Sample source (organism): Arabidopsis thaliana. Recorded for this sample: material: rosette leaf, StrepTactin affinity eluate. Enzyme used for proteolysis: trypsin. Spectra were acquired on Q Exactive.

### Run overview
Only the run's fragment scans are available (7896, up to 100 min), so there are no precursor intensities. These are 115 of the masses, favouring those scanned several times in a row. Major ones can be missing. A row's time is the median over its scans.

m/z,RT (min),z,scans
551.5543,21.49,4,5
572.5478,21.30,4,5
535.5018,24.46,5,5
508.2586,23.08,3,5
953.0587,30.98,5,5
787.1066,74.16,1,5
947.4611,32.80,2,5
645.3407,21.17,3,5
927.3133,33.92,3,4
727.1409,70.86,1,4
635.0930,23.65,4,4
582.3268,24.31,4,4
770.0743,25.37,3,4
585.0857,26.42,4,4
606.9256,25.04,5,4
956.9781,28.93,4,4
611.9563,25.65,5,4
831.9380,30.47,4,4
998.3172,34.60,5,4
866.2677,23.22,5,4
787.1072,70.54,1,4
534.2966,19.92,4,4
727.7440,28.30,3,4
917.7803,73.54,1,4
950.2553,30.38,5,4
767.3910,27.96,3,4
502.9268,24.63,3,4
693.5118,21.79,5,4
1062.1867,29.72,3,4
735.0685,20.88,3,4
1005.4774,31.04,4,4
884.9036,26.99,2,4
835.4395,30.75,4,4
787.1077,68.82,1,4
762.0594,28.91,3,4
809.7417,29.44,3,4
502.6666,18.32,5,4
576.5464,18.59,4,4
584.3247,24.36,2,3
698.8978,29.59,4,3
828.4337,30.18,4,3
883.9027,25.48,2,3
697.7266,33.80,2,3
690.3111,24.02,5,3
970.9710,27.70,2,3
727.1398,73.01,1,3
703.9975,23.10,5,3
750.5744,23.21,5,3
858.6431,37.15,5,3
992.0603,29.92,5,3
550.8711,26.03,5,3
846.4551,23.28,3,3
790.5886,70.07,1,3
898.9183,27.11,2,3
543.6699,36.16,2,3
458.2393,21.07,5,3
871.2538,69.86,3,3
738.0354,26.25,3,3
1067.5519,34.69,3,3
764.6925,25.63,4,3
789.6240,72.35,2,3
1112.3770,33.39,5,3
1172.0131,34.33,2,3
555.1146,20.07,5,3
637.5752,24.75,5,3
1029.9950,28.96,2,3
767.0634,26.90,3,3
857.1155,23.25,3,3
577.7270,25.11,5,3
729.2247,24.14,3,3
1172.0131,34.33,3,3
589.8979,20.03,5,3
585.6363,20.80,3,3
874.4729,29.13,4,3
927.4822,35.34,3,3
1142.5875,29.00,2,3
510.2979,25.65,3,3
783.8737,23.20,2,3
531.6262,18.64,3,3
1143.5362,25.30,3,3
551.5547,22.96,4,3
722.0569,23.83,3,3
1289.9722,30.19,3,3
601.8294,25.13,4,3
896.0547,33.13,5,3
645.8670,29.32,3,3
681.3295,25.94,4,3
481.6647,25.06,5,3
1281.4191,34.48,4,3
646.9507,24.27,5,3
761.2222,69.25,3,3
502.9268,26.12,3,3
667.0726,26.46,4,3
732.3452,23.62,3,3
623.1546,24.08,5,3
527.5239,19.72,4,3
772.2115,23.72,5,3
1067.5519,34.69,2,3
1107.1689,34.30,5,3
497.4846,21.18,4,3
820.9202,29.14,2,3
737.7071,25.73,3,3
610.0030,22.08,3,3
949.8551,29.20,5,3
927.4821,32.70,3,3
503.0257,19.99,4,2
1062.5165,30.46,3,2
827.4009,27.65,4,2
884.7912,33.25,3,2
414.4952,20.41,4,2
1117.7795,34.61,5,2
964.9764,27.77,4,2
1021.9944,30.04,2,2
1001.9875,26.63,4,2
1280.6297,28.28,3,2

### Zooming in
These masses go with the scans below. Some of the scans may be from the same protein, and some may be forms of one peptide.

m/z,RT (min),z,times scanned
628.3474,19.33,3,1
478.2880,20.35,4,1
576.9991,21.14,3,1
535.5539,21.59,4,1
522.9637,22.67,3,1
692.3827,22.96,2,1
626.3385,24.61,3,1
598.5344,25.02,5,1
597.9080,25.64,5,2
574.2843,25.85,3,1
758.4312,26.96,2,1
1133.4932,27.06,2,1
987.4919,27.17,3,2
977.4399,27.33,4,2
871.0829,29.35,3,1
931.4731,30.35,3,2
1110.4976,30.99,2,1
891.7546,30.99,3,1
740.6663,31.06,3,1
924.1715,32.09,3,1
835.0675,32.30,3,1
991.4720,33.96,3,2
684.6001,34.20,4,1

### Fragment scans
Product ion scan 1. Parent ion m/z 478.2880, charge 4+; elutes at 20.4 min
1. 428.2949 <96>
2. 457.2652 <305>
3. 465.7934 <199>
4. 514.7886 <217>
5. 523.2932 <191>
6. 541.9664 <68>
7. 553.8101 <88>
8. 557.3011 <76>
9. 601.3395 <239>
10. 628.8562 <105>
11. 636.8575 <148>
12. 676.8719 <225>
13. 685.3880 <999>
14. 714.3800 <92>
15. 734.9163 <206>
Explained peaks:
- y(9)++, 523.2932
- y(11)++ +GV, 601.3395
- y(12)++ +A, 636.8575
- y(13)++ +P, 685.3880
- y(13)+++, 457.2652
- y(14)++ +V, 734.9163
- y(9)-NH3++, 514.7886
- y(13)-NH3++, 676.8719
- b(12)-H2O++, 553.8101
Putative peptide: ISLKVPAGVDSGSRLRVR, 90%
Protein: Chaperone protein dnaJ A6, chloroplastic (DJA6, Q9SJZ7)

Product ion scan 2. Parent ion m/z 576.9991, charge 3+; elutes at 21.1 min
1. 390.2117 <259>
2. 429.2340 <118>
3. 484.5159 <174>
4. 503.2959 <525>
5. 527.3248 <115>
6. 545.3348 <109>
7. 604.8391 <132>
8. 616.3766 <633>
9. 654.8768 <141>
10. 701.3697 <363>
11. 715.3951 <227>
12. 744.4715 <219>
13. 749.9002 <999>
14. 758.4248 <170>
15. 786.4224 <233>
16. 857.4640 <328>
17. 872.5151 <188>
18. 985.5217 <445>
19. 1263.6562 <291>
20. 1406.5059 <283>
Explained peaks:
- y(4), 390.2117
- y(5) +I, 503.2959
- y(6) +I, 616.3766
- y(7) +K, 744.4715
- y(8) +Q, 872.5151
- b(7), 715.3951
- b(8) +A, 786.4224
- b(9) +A, 857.4640
- b(9)++, 429.2340
- b(10) +Q, 985.5217
- b(12)-H2O++, 604.8391
- a(8), 758.4248
Putative peptide: SRLPGGFAAQKIIGTGR, 90%
Protein: Small ribosomal subunit protein uS9c (RPS9, Q9XJ27)

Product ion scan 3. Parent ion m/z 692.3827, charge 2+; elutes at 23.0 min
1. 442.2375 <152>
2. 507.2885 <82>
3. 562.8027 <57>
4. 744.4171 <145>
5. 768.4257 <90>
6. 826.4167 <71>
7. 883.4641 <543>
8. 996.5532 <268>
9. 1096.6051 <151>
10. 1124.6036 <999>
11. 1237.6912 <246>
Explained peaks:
- b(6), 768.4257
- b(7) +D, 883.4641
- b(7)++, 442.2375
- b(8) +L, 996.5532
- b(9) +Q, 1124.6036
- b(9)++, 562.8027
- b(10) +I, 1237.6912
- a(9), 1096.6051
Putative peptide: LQRQLEDLQIQ, 99%
Protein: Flocculation protein (DUF1296) (At3g07660, Q0WUY5)

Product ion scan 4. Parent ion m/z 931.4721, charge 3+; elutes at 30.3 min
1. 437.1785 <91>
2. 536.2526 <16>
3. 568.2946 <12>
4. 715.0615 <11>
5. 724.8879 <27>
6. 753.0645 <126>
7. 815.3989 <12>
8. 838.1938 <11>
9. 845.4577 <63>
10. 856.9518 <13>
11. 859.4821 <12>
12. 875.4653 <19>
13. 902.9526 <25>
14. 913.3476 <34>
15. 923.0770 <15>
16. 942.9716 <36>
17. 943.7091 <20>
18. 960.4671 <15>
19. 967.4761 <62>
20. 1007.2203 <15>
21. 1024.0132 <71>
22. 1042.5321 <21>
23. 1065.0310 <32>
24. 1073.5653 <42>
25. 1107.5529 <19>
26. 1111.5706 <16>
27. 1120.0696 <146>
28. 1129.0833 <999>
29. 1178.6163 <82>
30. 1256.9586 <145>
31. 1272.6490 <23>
Explained peaks:
- y(8), 845.4577
- y(9) +D, 960.4671
- y(10) +L, 1073.5653
- y(16)++, 902.9526
- y(17)++ +E, 967.4761
- y(18)++ +I, 1024.0132
- y(20)++ +PL, 1129.0833
- y(21)++ +V, 1178.6163
- b(3) +SYW, 437.1785
- b(4) +V, 536.2526
- b(7) +PLI, 859.4821
- y(20)-H2O++, 1120.0696
- int PLIED, 568.2946
Putative peptide: SYWVPLIEDSC[Carbamidomethyl]KQILDAARNTNAK, 90%
Protein: Small ribosomal subunit protein uS10c (RPS10, Q9LK61)

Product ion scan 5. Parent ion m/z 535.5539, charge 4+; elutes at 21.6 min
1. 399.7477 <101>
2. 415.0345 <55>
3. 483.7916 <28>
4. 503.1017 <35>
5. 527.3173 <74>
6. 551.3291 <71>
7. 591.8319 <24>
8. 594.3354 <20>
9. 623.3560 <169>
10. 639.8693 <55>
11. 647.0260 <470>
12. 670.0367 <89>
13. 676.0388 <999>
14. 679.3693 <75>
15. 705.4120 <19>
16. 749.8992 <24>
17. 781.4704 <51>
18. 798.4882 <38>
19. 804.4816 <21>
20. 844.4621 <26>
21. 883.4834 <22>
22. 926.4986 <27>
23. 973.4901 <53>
Explained peaks:
- y(7), 798.4882
- y(7)++, 399.7477
- y(9)++ +PA, 483.7916
- y(10)++ +S, 527.3173
- y(11)++ +E, 591.8319
- y(15)+++, 551.3291
- y(16)+++ +E, 594.3354
- y(17)+++ +S, 623.3560
- y(18)+++ +A, 647.0260
- y(19)+++ +S, 676.0388
- b(8), 844.4621
- y(7)-NH3, 781.4704
- y(12)-NH3++, 639.8693
Putative peptide: ISASESRLIESPAPGIISRR, 99%
Protein: ATP synthase subunit alpha, chloroplastic (atpA, P56757)

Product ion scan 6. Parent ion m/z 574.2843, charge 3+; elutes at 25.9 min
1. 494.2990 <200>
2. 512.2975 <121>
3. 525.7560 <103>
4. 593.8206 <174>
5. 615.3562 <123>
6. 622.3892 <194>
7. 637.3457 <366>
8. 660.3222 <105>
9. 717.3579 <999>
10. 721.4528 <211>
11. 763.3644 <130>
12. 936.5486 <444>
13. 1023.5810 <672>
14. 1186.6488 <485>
Explained peaks:
- y(4), 494.2990
- y(5) +K, 622.3892
- y(6) +V, 721.4528
- y(8) +SQ, 936.5486
- y(9) +S, 1023.5810
- y(9)++, 512.2975
- y(10) +Y, 1186.6488
- y(10)++, 593.8206
- y(11)++ +S, 637.3457
- y(12)++ +C[Carbamidomethyl], 717.3579
Putative peptide: TWC[Carbamidomethyl]SYSSQVKSLFK, 99%
Protein: Monothiol glutaredoxin-S12, chloroplastic (GRXS12, Q8LBS4)

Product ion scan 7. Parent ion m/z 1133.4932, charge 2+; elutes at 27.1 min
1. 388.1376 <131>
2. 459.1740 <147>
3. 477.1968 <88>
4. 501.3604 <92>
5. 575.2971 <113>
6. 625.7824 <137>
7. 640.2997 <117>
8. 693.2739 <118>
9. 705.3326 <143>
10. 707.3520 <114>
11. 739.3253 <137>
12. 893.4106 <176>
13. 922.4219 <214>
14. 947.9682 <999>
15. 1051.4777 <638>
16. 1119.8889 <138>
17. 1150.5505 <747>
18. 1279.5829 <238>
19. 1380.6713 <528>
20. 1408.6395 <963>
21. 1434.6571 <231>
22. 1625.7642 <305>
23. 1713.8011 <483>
Explained peaks:
- b(7), 707.3520
- b(9) +SQ, 922.4219
- b(10) +E, 1051.4777
- b(11) +V, 1150.5505
- b(12) +E, 1279.5829
- b(12)++, 640.2997
- b(13) +E, 1408.6395
- b(16) +SFA, 1713.8011
- b(6)-H2O, 575.2971
- b(14)-H2O++, 739.3253
- int EEE, 388.1376
- int AEEE, 459.1740
- int FAEE, 477.1968
Putative peptide: SAPLSHNSQEVEESFAEEEF, 90%
Protein: Flocculation protein (DUF1296) (At3g07660, Q0WUY5)

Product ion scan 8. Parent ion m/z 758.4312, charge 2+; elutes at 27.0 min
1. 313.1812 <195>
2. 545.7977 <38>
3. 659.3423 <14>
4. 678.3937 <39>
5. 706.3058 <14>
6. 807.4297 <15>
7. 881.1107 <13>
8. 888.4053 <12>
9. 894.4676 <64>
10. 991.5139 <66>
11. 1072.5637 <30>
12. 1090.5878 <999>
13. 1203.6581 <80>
Explained peaks:
- y(6), 678.3937
- y(7) +E, 807.4297
- y(8) +S, 894.4676
- y(10) +PV, 1090.5878
- y(10)++, 545.7977
- y(11) +I, 1203.6581
- b(3) +IAQ, 313.1812
- b(10), 1072.5637
Putative peptide: IAQIPVSEAYLGRV, 90%
Protein: ATP synthase subunit alpha, chloroplastic (atpA, P56757)

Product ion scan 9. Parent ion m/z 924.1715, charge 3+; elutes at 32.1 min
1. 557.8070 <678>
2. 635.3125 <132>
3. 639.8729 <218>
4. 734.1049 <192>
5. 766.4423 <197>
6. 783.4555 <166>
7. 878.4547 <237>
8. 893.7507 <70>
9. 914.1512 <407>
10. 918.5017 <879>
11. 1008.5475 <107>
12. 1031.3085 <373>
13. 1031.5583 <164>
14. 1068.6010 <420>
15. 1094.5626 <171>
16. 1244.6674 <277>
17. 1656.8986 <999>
Explained peaks:
- y(7), 783.4555
- y(10)++ +SMI, 557.8070
- y(20)++, 1068.6010
- b(5), 635.3125
- b(11), 1244.6674
- b(15), 1656.8986
- y(7)-NH3, 766.4423
- precursor-NH3+++, 918.5017
Putative peptide: RSVYEPLQTGLIAIDSMIPIGRGQR, 60%; alternatively another sequence or form, 40%
Protein: ATP synthase subunit alpha, chloroplastic (atpA, P56757), if the peptide is right

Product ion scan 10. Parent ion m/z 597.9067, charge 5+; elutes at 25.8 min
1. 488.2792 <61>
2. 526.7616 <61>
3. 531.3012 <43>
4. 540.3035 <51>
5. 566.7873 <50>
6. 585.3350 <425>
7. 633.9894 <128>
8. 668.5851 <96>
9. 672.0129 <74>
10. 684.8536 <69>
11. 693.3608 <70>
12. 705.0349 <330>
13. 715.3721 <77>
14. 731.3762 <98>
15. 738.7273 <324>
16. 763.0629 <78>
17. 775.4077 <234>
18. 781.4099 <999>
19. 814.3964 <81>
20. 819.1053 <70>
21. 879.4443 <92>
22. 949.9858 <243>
Explained peaks:
- y(5), 585.3350
- b(8), 781.4099
- y(6)-NH3, 715.3721
Putative peptide: VVSGTHSLGELLGSSHIVDHNNFINPNK, 40%; alternatively another sequence or form, 60%
Protein: hypothetical protein (AT9943_LOCUS5667, A0A7G2E6P4), if the peptide is right

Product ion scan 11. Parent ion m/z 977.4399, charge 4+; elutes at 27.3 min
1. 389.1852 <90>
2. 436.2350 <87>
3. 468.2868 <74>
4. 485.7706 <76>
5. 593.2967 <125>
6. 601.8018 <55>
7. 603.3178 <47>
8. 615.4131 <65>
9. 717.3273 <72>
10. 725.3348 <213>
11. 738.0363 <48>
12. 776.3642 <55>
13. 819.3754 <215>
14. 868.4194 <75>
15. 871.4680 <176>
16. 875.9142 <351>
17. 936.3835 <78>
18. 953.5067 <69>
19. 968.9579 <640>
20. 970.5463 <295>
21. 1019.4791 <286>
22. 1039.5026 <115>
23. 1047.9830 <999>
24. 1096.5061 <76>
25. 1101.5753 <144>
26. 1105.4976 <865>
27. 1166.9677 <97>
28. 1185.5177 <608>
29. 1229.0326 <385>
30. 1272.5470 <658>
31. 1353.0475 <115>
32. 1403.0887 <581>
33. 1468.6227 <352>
Explained peaks:
- y(5), 615.4131
- y(13)++, 725.3348
- y(15)++ +ST, 819.3754
- y(16)++ +I, 875.9142
- y(18)++ +GE, 968.9579
- y(19)++ +T, 1019.4791
- y(20)++ +G, 1047.9830
- y(21)++ +N[Deamidated], 1105.4976
- y(22)++ +C[Carbamidomethyl], 1185.5177
- y(23)++ +S, 1229.0326
- y(24)++ +S, 1272.5470
- y(26)++ +TC[Carbamidomethyl], 1403.0887
- y(27)++ +M, 1468.6227
- b(5), 468.2868
- b(8) +FQQ, 871.4680
- b(9) +V, 970.5463
- b(10) +M, 1101.5753
- y(21)-H2O++, 1096.5061
- b(9)-NH3, 953.5067
Putative peptide: TPLGVFQQVMTC[Carbamidomethyl]SSC[Carbamidomethyl]N[Deamidated]GTGEISTPC[Carbamidomethyl]GTC[Carbamidomethyl]SGDGRVRK via the M+1 peak, 90%
Protein: Chaperone protein dnaJ A6, chloroplastic (DJA6, Q9SJZ7)

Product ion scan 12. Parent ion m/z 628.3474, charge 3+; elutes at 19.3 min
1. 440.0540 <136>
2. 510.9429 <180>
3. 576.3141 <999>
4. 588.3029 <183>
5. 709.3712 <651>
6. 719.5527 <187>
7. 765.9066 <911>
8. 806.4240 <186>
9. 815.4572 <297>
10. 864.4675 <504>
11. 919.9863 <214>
Explained peaks:
- y(10)++, 588.3029
- y(12)++ +NK, 709.3712
- y(13)++ +L, 765.9066
- y(14)++ +V, 815.4572
- y(15)+++ +P, 576.3141
Putative peptide: GVPVLNKSNMRGDQLVR, 90%
Protein: Chaperone protein dnaJ A6, chloroplastic (DJA6, Q9SJZ7)

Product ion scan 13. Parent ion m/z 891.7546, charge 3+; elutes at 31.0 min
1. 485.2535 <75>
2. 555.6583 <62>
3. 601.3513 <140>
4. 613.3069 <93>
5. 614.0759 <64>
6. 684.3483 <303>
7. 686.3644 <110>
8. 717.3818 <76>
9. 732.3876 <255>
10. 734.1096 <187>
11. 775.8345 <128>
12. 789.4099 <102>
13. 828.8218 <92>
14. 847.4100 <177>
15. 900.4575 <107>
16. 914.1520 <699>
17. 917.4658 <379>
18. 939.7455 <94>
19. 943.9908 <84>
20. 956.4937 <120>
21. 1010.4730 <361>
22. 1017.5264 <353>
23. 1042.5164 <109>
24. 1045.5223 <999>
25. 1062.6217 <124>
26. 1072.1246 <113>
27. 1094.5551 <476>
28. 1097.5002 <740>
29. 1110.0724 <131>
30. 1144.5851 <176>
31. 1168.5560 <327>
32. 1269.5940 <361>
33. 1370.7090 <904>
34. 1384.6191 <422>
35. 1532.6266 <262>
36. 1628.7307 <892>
Explained peaks:
- y(3) +FYR, 485.2535
- y(4) +Q, 613.3069
- y(5) +A, 684.3483
- y(6) +Y, 847.4100
- y(7) +Y, 1010.4730
- y(8) +S, 1097.5002
- y(9) +A, 1168.5560
- y(10) +T, 1269.5940
- y(11) +D, 1384.6191
- y(13) +PF, 1628.7307
- b(5), 601.3513
- b(6) +M, 732.3876
- b(7) +G, 789.4099
- b(8) +Q, 917.4658
- b(9) +Q, 1045.5223
- a(9), 1017.5264
Putative peptide: RLPSFMGQQPFDTASYYAQFYR, 99%
Protein: Flocculation protein (DUF1296) (At3g07660, Q0WUY5)

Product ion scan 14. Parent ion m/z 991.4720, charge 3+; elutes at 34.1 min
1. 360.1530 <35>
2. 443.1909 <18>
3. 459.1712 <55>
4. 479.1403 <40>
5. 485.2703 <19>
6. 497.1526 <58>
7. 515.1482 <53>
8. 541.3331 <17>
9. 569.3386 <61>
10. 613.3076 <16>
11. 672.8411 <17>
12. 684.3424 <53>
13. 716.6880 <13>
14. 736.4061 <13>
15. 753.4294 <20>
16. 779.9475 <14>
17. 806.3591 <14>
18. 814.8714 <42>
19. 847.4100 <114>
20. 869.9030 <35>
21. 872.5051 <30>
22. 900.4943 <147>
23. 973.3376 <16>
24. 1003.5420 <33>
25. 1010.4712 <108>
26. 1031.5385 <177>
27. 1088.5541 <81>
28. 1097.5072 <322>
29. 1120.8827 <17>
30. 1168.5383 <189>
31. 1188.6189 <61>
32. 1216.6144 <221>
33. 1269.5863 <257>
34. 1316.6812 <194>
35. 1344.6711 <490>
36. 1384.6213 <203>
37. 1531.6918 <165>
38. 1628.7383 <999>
Compared with scan 13, the neutral mass is about 299.15 Da heavier. Recurring here: scan 13's y(5), y(6), y(7), y(8), y(9), y(10), y(11) and y(13). Shifted by that mass: scan 13's b(5) to 900.4943 (b(8) here), b(6) to 1031.5385 (b(9) here), b(7) to 1088.5541 (b(10) here), b(8) to 1216.6144 (b(11) here), b(9) to 1344.6711 (b(12) here).
Explained peaks:
- y(4), 613.3076
- y(5) +A, 684.3424
- y(6) +Y, 847.4100
- y(7) +Y, 1010.4712
- y(8) +S, 1097.5072
- y(9) +A, 1168.5383
- y(10) +T, 1269.5863
- y(11) +D, 1384.6213
- y(12) +F, 1531.6918
- y(13) +P, 1628.7383
- y(13)++, 814.8714
- b(5), 569.3386
- b(7) +PS, 753.4294
- b(8) +F, 900.4943
- b(9) +M, 1031.5385
- b(10) +G, 1088.5541
- b(11) +Q, 1216.6144
- b(12) +Q, 1344.6711
- b(12)++, 672.8411
- y(13)-NH3++, 806.3591
- y(14)-H2O++, 869.9030
- b(7)-NH3, 736.4061
- a(8), 872.5051
- a(9), 1003.5420
- a(11), 1188.6189
- a(12), 1316.6812
- int PFD, 360.1530
Putative peptide: DALRLPSFMGQQPFDTASYYAQFYR, 99%
Protein: Flocculation protein (DUF1296) (At3g07660, Q0WUY5)

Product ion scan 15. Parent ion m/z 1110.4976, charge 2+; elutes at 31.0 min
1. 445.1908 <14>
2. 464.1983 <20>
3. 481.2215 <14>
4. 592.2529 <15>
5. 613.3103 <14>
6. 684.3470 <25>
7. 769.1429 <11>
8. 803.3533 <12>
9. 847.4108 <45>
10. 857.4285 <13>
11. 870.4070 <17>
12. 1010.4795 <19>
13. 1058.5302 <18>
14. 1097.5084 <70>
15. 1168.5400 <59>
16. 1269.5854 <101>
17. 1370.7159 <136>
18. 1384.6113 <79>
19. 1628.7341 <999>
Relative to scan 13, this peptide measures about 453.26 Da lighter. Shared peaks include that scan's y(5), y(6), y(7), y(8), y(9), y(10), y(11) and y(13). Shifted by that mass: scan 13's b(8) to 464.1983 (b(4) here), b(9) to 592.2529 (b(5) here).
Explained peaks:
- y(4), 613.3103
- y(5) +A, 684.3470
- y(6) +Y, 847.4108
- y(7) +Y, 1010.4795
- y(8) +S, 1097.5084
- y(9) +A, 1168.5400
- y(10) +T, 1269.5854
- y(11) +D, 1384.6113
- y(13) +PF, 1628.7341
- b(4), 464.1983
- b(5) +Q, 592.2529
Putative peptide: FMGQQPFDTASYYAQFYR, 99%
Protein: Flocculation protein (DUF1296) (At3g07660, Q0WUY5)

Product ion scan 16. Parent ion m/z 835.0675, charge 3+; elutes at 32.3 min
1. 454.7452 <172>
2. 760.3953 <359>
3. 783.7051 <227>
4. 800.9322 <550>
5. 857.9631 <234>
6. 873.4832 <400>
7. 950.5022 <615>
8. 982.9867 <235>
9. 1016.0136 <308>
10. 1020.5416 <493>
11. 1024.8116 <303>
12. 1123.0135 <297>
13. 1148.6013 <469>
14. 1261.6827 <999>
Explained peaks:
- y(6), 760.3953
- y(7) +L, 873.4832
- y(8) +F, 1020.5416
- y(9) +Q, 1148.6013
- y(10) +L, 1261.6827
- y(13)++ +PEL, 800.9322
- y(14)++ +N, 857.9631
- y(16)++ +AN, 950.5022
- y(17)++ +M, 1016.0136
Putative peptide: [Acetyl]-MDPSMANNPELLQFLAQEKER, 90%
Protein: Mitochondrial import inner membrane translocase subunit TIM8 (TIM8, Q9XGY4)

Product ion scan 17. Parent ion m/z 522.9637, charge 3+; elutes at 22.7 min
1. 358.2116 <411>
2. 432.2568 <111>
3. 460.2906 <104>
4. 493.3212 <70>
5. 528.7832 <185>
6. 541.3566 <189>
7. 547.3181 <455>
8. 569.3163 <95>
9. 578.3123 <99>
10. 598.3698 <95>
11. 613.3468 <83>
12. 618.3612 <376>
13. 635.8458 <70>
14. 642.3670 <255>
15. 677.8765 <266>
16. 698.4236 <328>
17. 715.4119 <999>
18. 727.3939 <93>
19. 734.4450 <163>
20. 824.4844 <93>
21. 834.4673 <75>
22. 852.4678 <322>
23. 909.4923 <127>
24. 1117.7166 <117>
Explained peaks:
- y(4), 460.2906
- y(5) +S, 547.3181
- y(6) +A, 618.3612
- y(9) +GHP, 909.4923
- y(10)++ +F, 528.7832
- y(11)++ +V, 578.3123
- y(12)++ +K, 642.3670
- b(7), 715.4119
- b(7)++, 358.2116
- b(8) +H, 852.4678
- y(11)-H2O++, 569.3163
- b(5)-H2O, 493.3212
- b(8)-H2O, 834.4673
- a(8), 824.4844
Putative peptide: [Acetyl]-AGIKVFGHPASIATR, 98%
Protein: Glutathione S-transferase F2 (GSTF2, P46422)

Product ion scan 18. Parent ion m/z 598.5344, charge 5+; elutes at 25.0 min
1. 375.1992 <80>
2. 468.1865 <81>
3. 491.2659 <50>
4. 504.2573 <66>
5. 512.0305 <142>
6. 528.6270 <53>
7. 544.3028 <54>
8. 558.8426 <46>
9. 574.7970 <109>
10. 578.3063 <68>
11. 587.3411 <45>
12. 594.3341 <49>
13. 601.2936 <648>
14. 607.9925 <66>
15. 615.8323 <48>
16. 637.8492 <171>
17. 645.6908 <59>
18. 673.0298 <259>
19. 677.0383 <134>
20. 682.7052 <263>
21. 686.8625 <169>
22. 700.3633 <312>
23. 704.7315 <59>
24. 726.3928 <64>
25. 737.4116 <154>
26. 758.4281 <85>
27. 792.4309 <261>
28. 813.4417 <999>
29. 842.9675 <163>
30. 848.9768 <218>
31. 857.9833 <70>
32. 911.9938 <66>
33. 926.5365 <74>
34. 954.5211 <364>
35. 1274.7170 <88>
Explained peaks:
- y(3) +AER, 375.1992
- y(5) +PE, 601.2936
- y(6) +V, 700.3633
- y(7) +L, 813.4417
- y(8) +I, 926.5365
- y(11)++ +PNH, 637.8492
- b(14)++, 857.9833
- b(11)-NH3++, 686.8625
- b(13)-H2O++, 792.4309
- b(14)-H2O++, 848.9768
- b(16)-H2O++, 954.5211
Putative peptide: QLEDLQIQRQHVIIPNHILVPEAER, 90%
Protein: Flocculation protein (DUF1296) (At3g07660, Q0WUY5)

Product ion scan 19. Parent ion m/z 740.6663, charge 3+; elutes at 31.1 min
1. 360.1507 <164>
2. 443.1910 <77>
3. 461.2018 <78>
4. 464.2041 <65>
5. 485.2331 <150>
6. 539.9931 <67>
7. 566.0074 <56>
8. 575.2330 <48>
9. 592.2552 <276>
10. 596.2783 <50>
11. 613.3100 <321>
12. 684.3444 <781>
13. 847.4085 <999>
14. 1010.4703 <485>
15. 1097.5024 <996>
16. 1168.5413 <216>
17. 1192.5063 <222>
The same neutral mass as scan 15, in a different charge state and at about the same time. Shared peaks include scan 15's b(5), y(4), y(5), y(6), y(7), y(8) and y(9).
Explained peaks:
- y(4), 613.3100
- y(5) +A, 684.3444
- y(6) +Y, 847.4085
- y(7) +Y, 1010.4703
- y(8) +S, 1097.5024
- y(9) +A, 1168.5413
- b(5), 592.2552
- y(4)-NH3, 596.2783
- b(5)-NH3, 575.2330
- b(11)-H2O, 1192.5063
- int PFDT, 461.2018
Putative peptide: FMGQQPFDTASYYAQFYR, 90%
Protein: Flocculation protein (DUF1296) (At3g07660, Q0WUY5)

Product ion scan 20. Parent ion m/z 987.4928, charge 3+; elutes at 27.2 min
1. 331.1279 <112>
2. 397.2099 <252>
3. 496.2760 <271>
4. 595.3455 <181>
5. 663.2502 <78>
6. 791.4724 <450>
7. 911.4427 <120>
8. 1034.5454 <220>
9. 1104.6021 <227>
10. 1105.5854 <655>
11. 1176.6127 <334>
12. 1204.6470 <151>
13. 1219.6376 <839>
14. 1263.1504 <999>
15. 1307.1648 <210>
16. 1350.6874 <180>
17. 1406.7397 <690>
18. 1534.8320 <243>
Explained peaks:
- y(3) +YSK, 397.2099
- y(4) +V, 496.2760
- y(5) +V, 595.3455
- y(7) +PV, 791.4724
- y(9) +EN, 1034.5454
- y(10) +A, 1105.5854
- y(11) +V, 1204.6470
- y(13) +TT, 1406.7397
- y(14) +K, 1534.8320
- y(23)++, 1219.6376
- y(24)++ +S, 1263.1504
- b(4)-H2O, 331.1279
Putative peptide: SSSSSSSGSTLEETVKTTVAENPVVVYSK, 90%
Protein: Monothiol glutaredoxin-S12, chloroplastic (GRXS12, Q8LBS4)

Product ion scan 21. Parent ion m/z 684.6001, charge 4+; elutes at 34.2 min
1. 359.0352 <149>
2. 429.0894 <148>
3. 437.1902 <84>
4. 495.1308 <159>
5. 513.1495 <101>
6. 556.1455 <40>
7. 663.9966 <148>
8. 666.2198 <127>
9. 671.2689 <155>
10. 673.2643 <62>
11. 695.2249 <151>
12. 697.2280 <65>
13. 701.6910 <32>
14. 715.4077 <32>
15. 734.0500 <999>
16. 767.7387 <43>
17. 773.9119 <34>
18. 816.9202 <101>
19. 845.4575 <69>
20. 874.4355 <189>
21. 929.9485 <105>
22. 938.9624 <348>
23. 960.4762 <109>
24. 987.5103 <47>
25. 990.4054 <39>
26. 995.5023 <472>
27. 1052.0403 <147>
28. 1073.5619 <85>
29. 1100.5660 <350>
Compared with scan 4, the neutral mass is about 57.02 Da lighter. Shared peaks include that scan's b(3), y(8), y(9) and y(10). Moved by the same mass, divided by the ion's charge: scan 4's y(16)++ to 874.4355, y(17)++ to 938.9624, y(18)++ to 995.5023, y(20)++ to 1100.5660.
Explained peaks:
- y(8), 845.4575
- y(9) +D, 960.4762
- y(10) +L, 1073.5619
- y(15)++, 816.9202
- y(16)++ +D, 874.4355
- y(17)++ +E, 938.9624
- y(18)++ +I, 995.5023
- y(18)+++, 663.9966
- y(19)++ +L, 1052.0403
- y(19)+++, 701.6910
- y(20)++ +P, 1100.5660
- y(20)+++, 734.0500
- b(3) +SYW, 437.1902
- y(17)-H2O++, 929.9485
Putative peptide: SYWVPLIEDSCKQILDAARNTNAK, 90%
Protein: Small ribosomal subunit protein uS10c (RPS10, Q9LK61)

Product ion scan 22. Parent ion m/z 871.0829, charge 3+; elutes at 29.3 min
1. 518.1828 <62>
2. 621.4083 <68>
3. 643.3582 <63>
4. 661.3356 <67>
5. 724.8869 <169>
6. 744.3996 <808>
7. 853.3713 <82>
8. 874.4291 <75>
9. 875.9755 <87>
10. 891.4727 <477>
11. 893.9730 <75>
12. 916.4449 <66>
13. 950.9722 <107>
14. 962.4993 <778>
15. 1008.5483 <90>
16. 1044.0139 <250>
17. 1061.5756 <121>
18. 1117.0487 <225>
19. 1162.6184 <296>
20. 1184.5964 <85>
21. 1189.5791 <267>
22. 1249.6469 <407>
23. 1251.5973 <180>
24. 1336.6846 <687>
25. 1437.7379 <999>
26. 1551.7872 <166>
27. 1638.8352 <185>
Explained peaks:
- y(6), 744.3996
- y(7) +F, 891.4727
- y(8) +A, 962.4993
- y(9) +V, 1061.5756
- y(10) +T, 1162.6184
- y(11) +S, 1249.6469
- y(12) +S, 1336.6846
- y(13) +T, 1437.7379
- y(20)++, 1117.0487
- y(7)-NH3, 874.4291
Putative peptide: SFGSFDADFSITSSTVAFPQSEKR, 90%
Protein: Flocculation protein (DUF1296) (At3g07660, Q0WUY5)

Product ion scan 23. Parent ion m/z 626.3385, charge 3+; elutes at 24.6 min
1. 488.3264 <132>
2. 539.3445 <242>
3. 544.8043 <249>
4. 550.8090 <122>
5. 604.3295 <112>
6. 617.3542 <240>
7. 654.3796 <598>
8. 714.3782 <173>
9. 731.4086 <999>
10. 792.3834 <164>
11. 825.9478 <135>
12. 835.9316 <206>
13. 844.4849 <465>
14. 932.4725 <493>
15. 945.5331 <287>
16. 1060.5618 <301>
Explained peaks:
- y(4), 488.3264
- y(5) +E, 617.3542
- y(6) +N, 731.4086
- y(7) +L, 844.4849
- y(8) +T, 945.5331
- y(9) +D, 1060.5618
- y(14)++, 825.9478
- b(5), 539.3445
- b(6) +D, 654.3796
- b(8) +YD, 932.4725
- y(6)-NH3, 714.3782
Putative peptide: [Acetyl]-ALKALDYDTLNENVKK, 99%
Protein: Glutamate--glyoxylate aminotransferase 1 (GGAT1, Q9LR30)

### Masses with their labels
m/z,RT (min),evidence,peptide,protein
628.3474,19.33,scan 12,GVPVLNKSNMRGDQLVR,DJA6
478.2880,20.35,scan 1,ISLKVPAGVDSGSRLRVR,DJA6
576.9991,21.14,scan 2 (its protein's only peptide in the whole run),SRLPGGFAAQKIIGTGR,RPS9 (rests on one peptide)
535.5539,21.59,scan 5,ISASESRLIESPAPGIISRR,atpA
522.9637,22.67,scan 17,[Acetyl]-AGIKVFGHPASIATR,GSTF2
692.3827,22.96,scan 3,LQRQLEDLQIQ,Flocculation protein (DUF1296) (Q0WUY5)
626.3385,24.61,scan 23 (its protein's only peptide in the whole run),[Acetyl]-ALKALDYDTLNENVKK,GGAT1 (rests on one peptide)
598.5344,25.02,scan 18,QLEDLQIQRQHVIIPNHILVPEAER,Flocculation protein (DUF1296) (Q0WUY5)
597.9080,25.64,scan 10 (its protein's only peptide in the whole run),VVSGTHSLGELLGSSHIVDHNNFINPNK (only a guess),"hypothetical protein (A0A7G2E6P4), if the peptide is right (rests on one peptide)"
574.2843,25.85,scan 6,TWC[Carbamidomethyl]SYSSQVKSLFK,GRXS12
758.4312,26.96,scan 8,IAQIPVSEAYLGRV,atpA
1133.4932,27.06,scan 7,SAPLSHNSQEVEESFAEEEF,Flocculation protein (DUF1296) (Q0WUY5)
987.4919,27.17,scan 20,SSSSSSSGSTLEETVKTTVAENPVVVYSK,GRXS12
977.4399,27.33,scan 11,TPLGVFQQVMTC[Carbamidomethyl]SSC[Carbamidomethyl]N[Deamidated]GTGEISTPC[Carbamidomethyl]GTC[Carbamidomethyl]SGDGRVRK via the M+1 peak,DJA6
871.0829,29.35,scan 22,SFGSFDADFSITSSTVAFPQSEKR,Flocculation protein (DUF1296) (Q0WUY5)
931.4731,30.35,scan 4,SYWVPLIEDSC[Carbamidomethyl]KQILDAARNTNAK,RPS10
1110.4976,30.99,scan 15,FMGQQPFDTASYYAQFYR,Flocculation protein (DUF1296) (Q0WUY5)
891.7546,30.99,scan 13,RLPSFMGQQPFDTASYYAQFYR,Flocculation protein (DUF1296) (Q0WUY5)
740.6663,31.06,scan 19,FMGQQPFDTASYYAQFYR,Flocculation protein (DUF1296) (Q0WUY5)
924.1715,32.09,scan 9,RSVYEPLQTGLIAIDSMIPIGRGQR (uncertain),"atpA, if the peptide is right"
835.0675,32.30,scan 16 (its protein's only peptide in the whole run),[Acetyl]-MDPSMANNPELLQFLAQEKER,TIM8 (rests on one peptide)
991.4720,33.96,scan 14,DALRLPSFMGQQPFDTASYYAQFYR,Flocculation protein (DUF1296) (Q0WUY5)
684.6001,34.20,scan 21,SYWVPLIEDSCKQILDAARNTNAK,RPS10

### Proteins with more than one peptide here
- Scans 1, 11 and 12: 3 peptides of Chaperone protein dnaJ A6, chloroplastic (DJA6, Q9SJZ7). These scans cover residues 256-291, 295-312 and 392-408 of its 442 residues.
- Scans 3, 7, 13, 14, 15, 18, 19 and 22: 7 peptides of Flocculation protein (DUF1296) (At3g07660, Q0WUY5). These scans cover residues 355-382, 386-429 and 520-544 of its 841 residues.
- Scans 5 and 8: 2 peptides of ATP synthase subunit alpha, chloroplastic (atpA, P56757). These scans cover residues 95-108 and 122-141 of its 507 residues. Scan 9 may belong here too.
- Scans 6 and 20: 2 peptides of Monothiol glutaredoxin-S12, chloroplastic (GRXS12, Q8LBS4). These scans cover residues 64-106 of its 179 residues.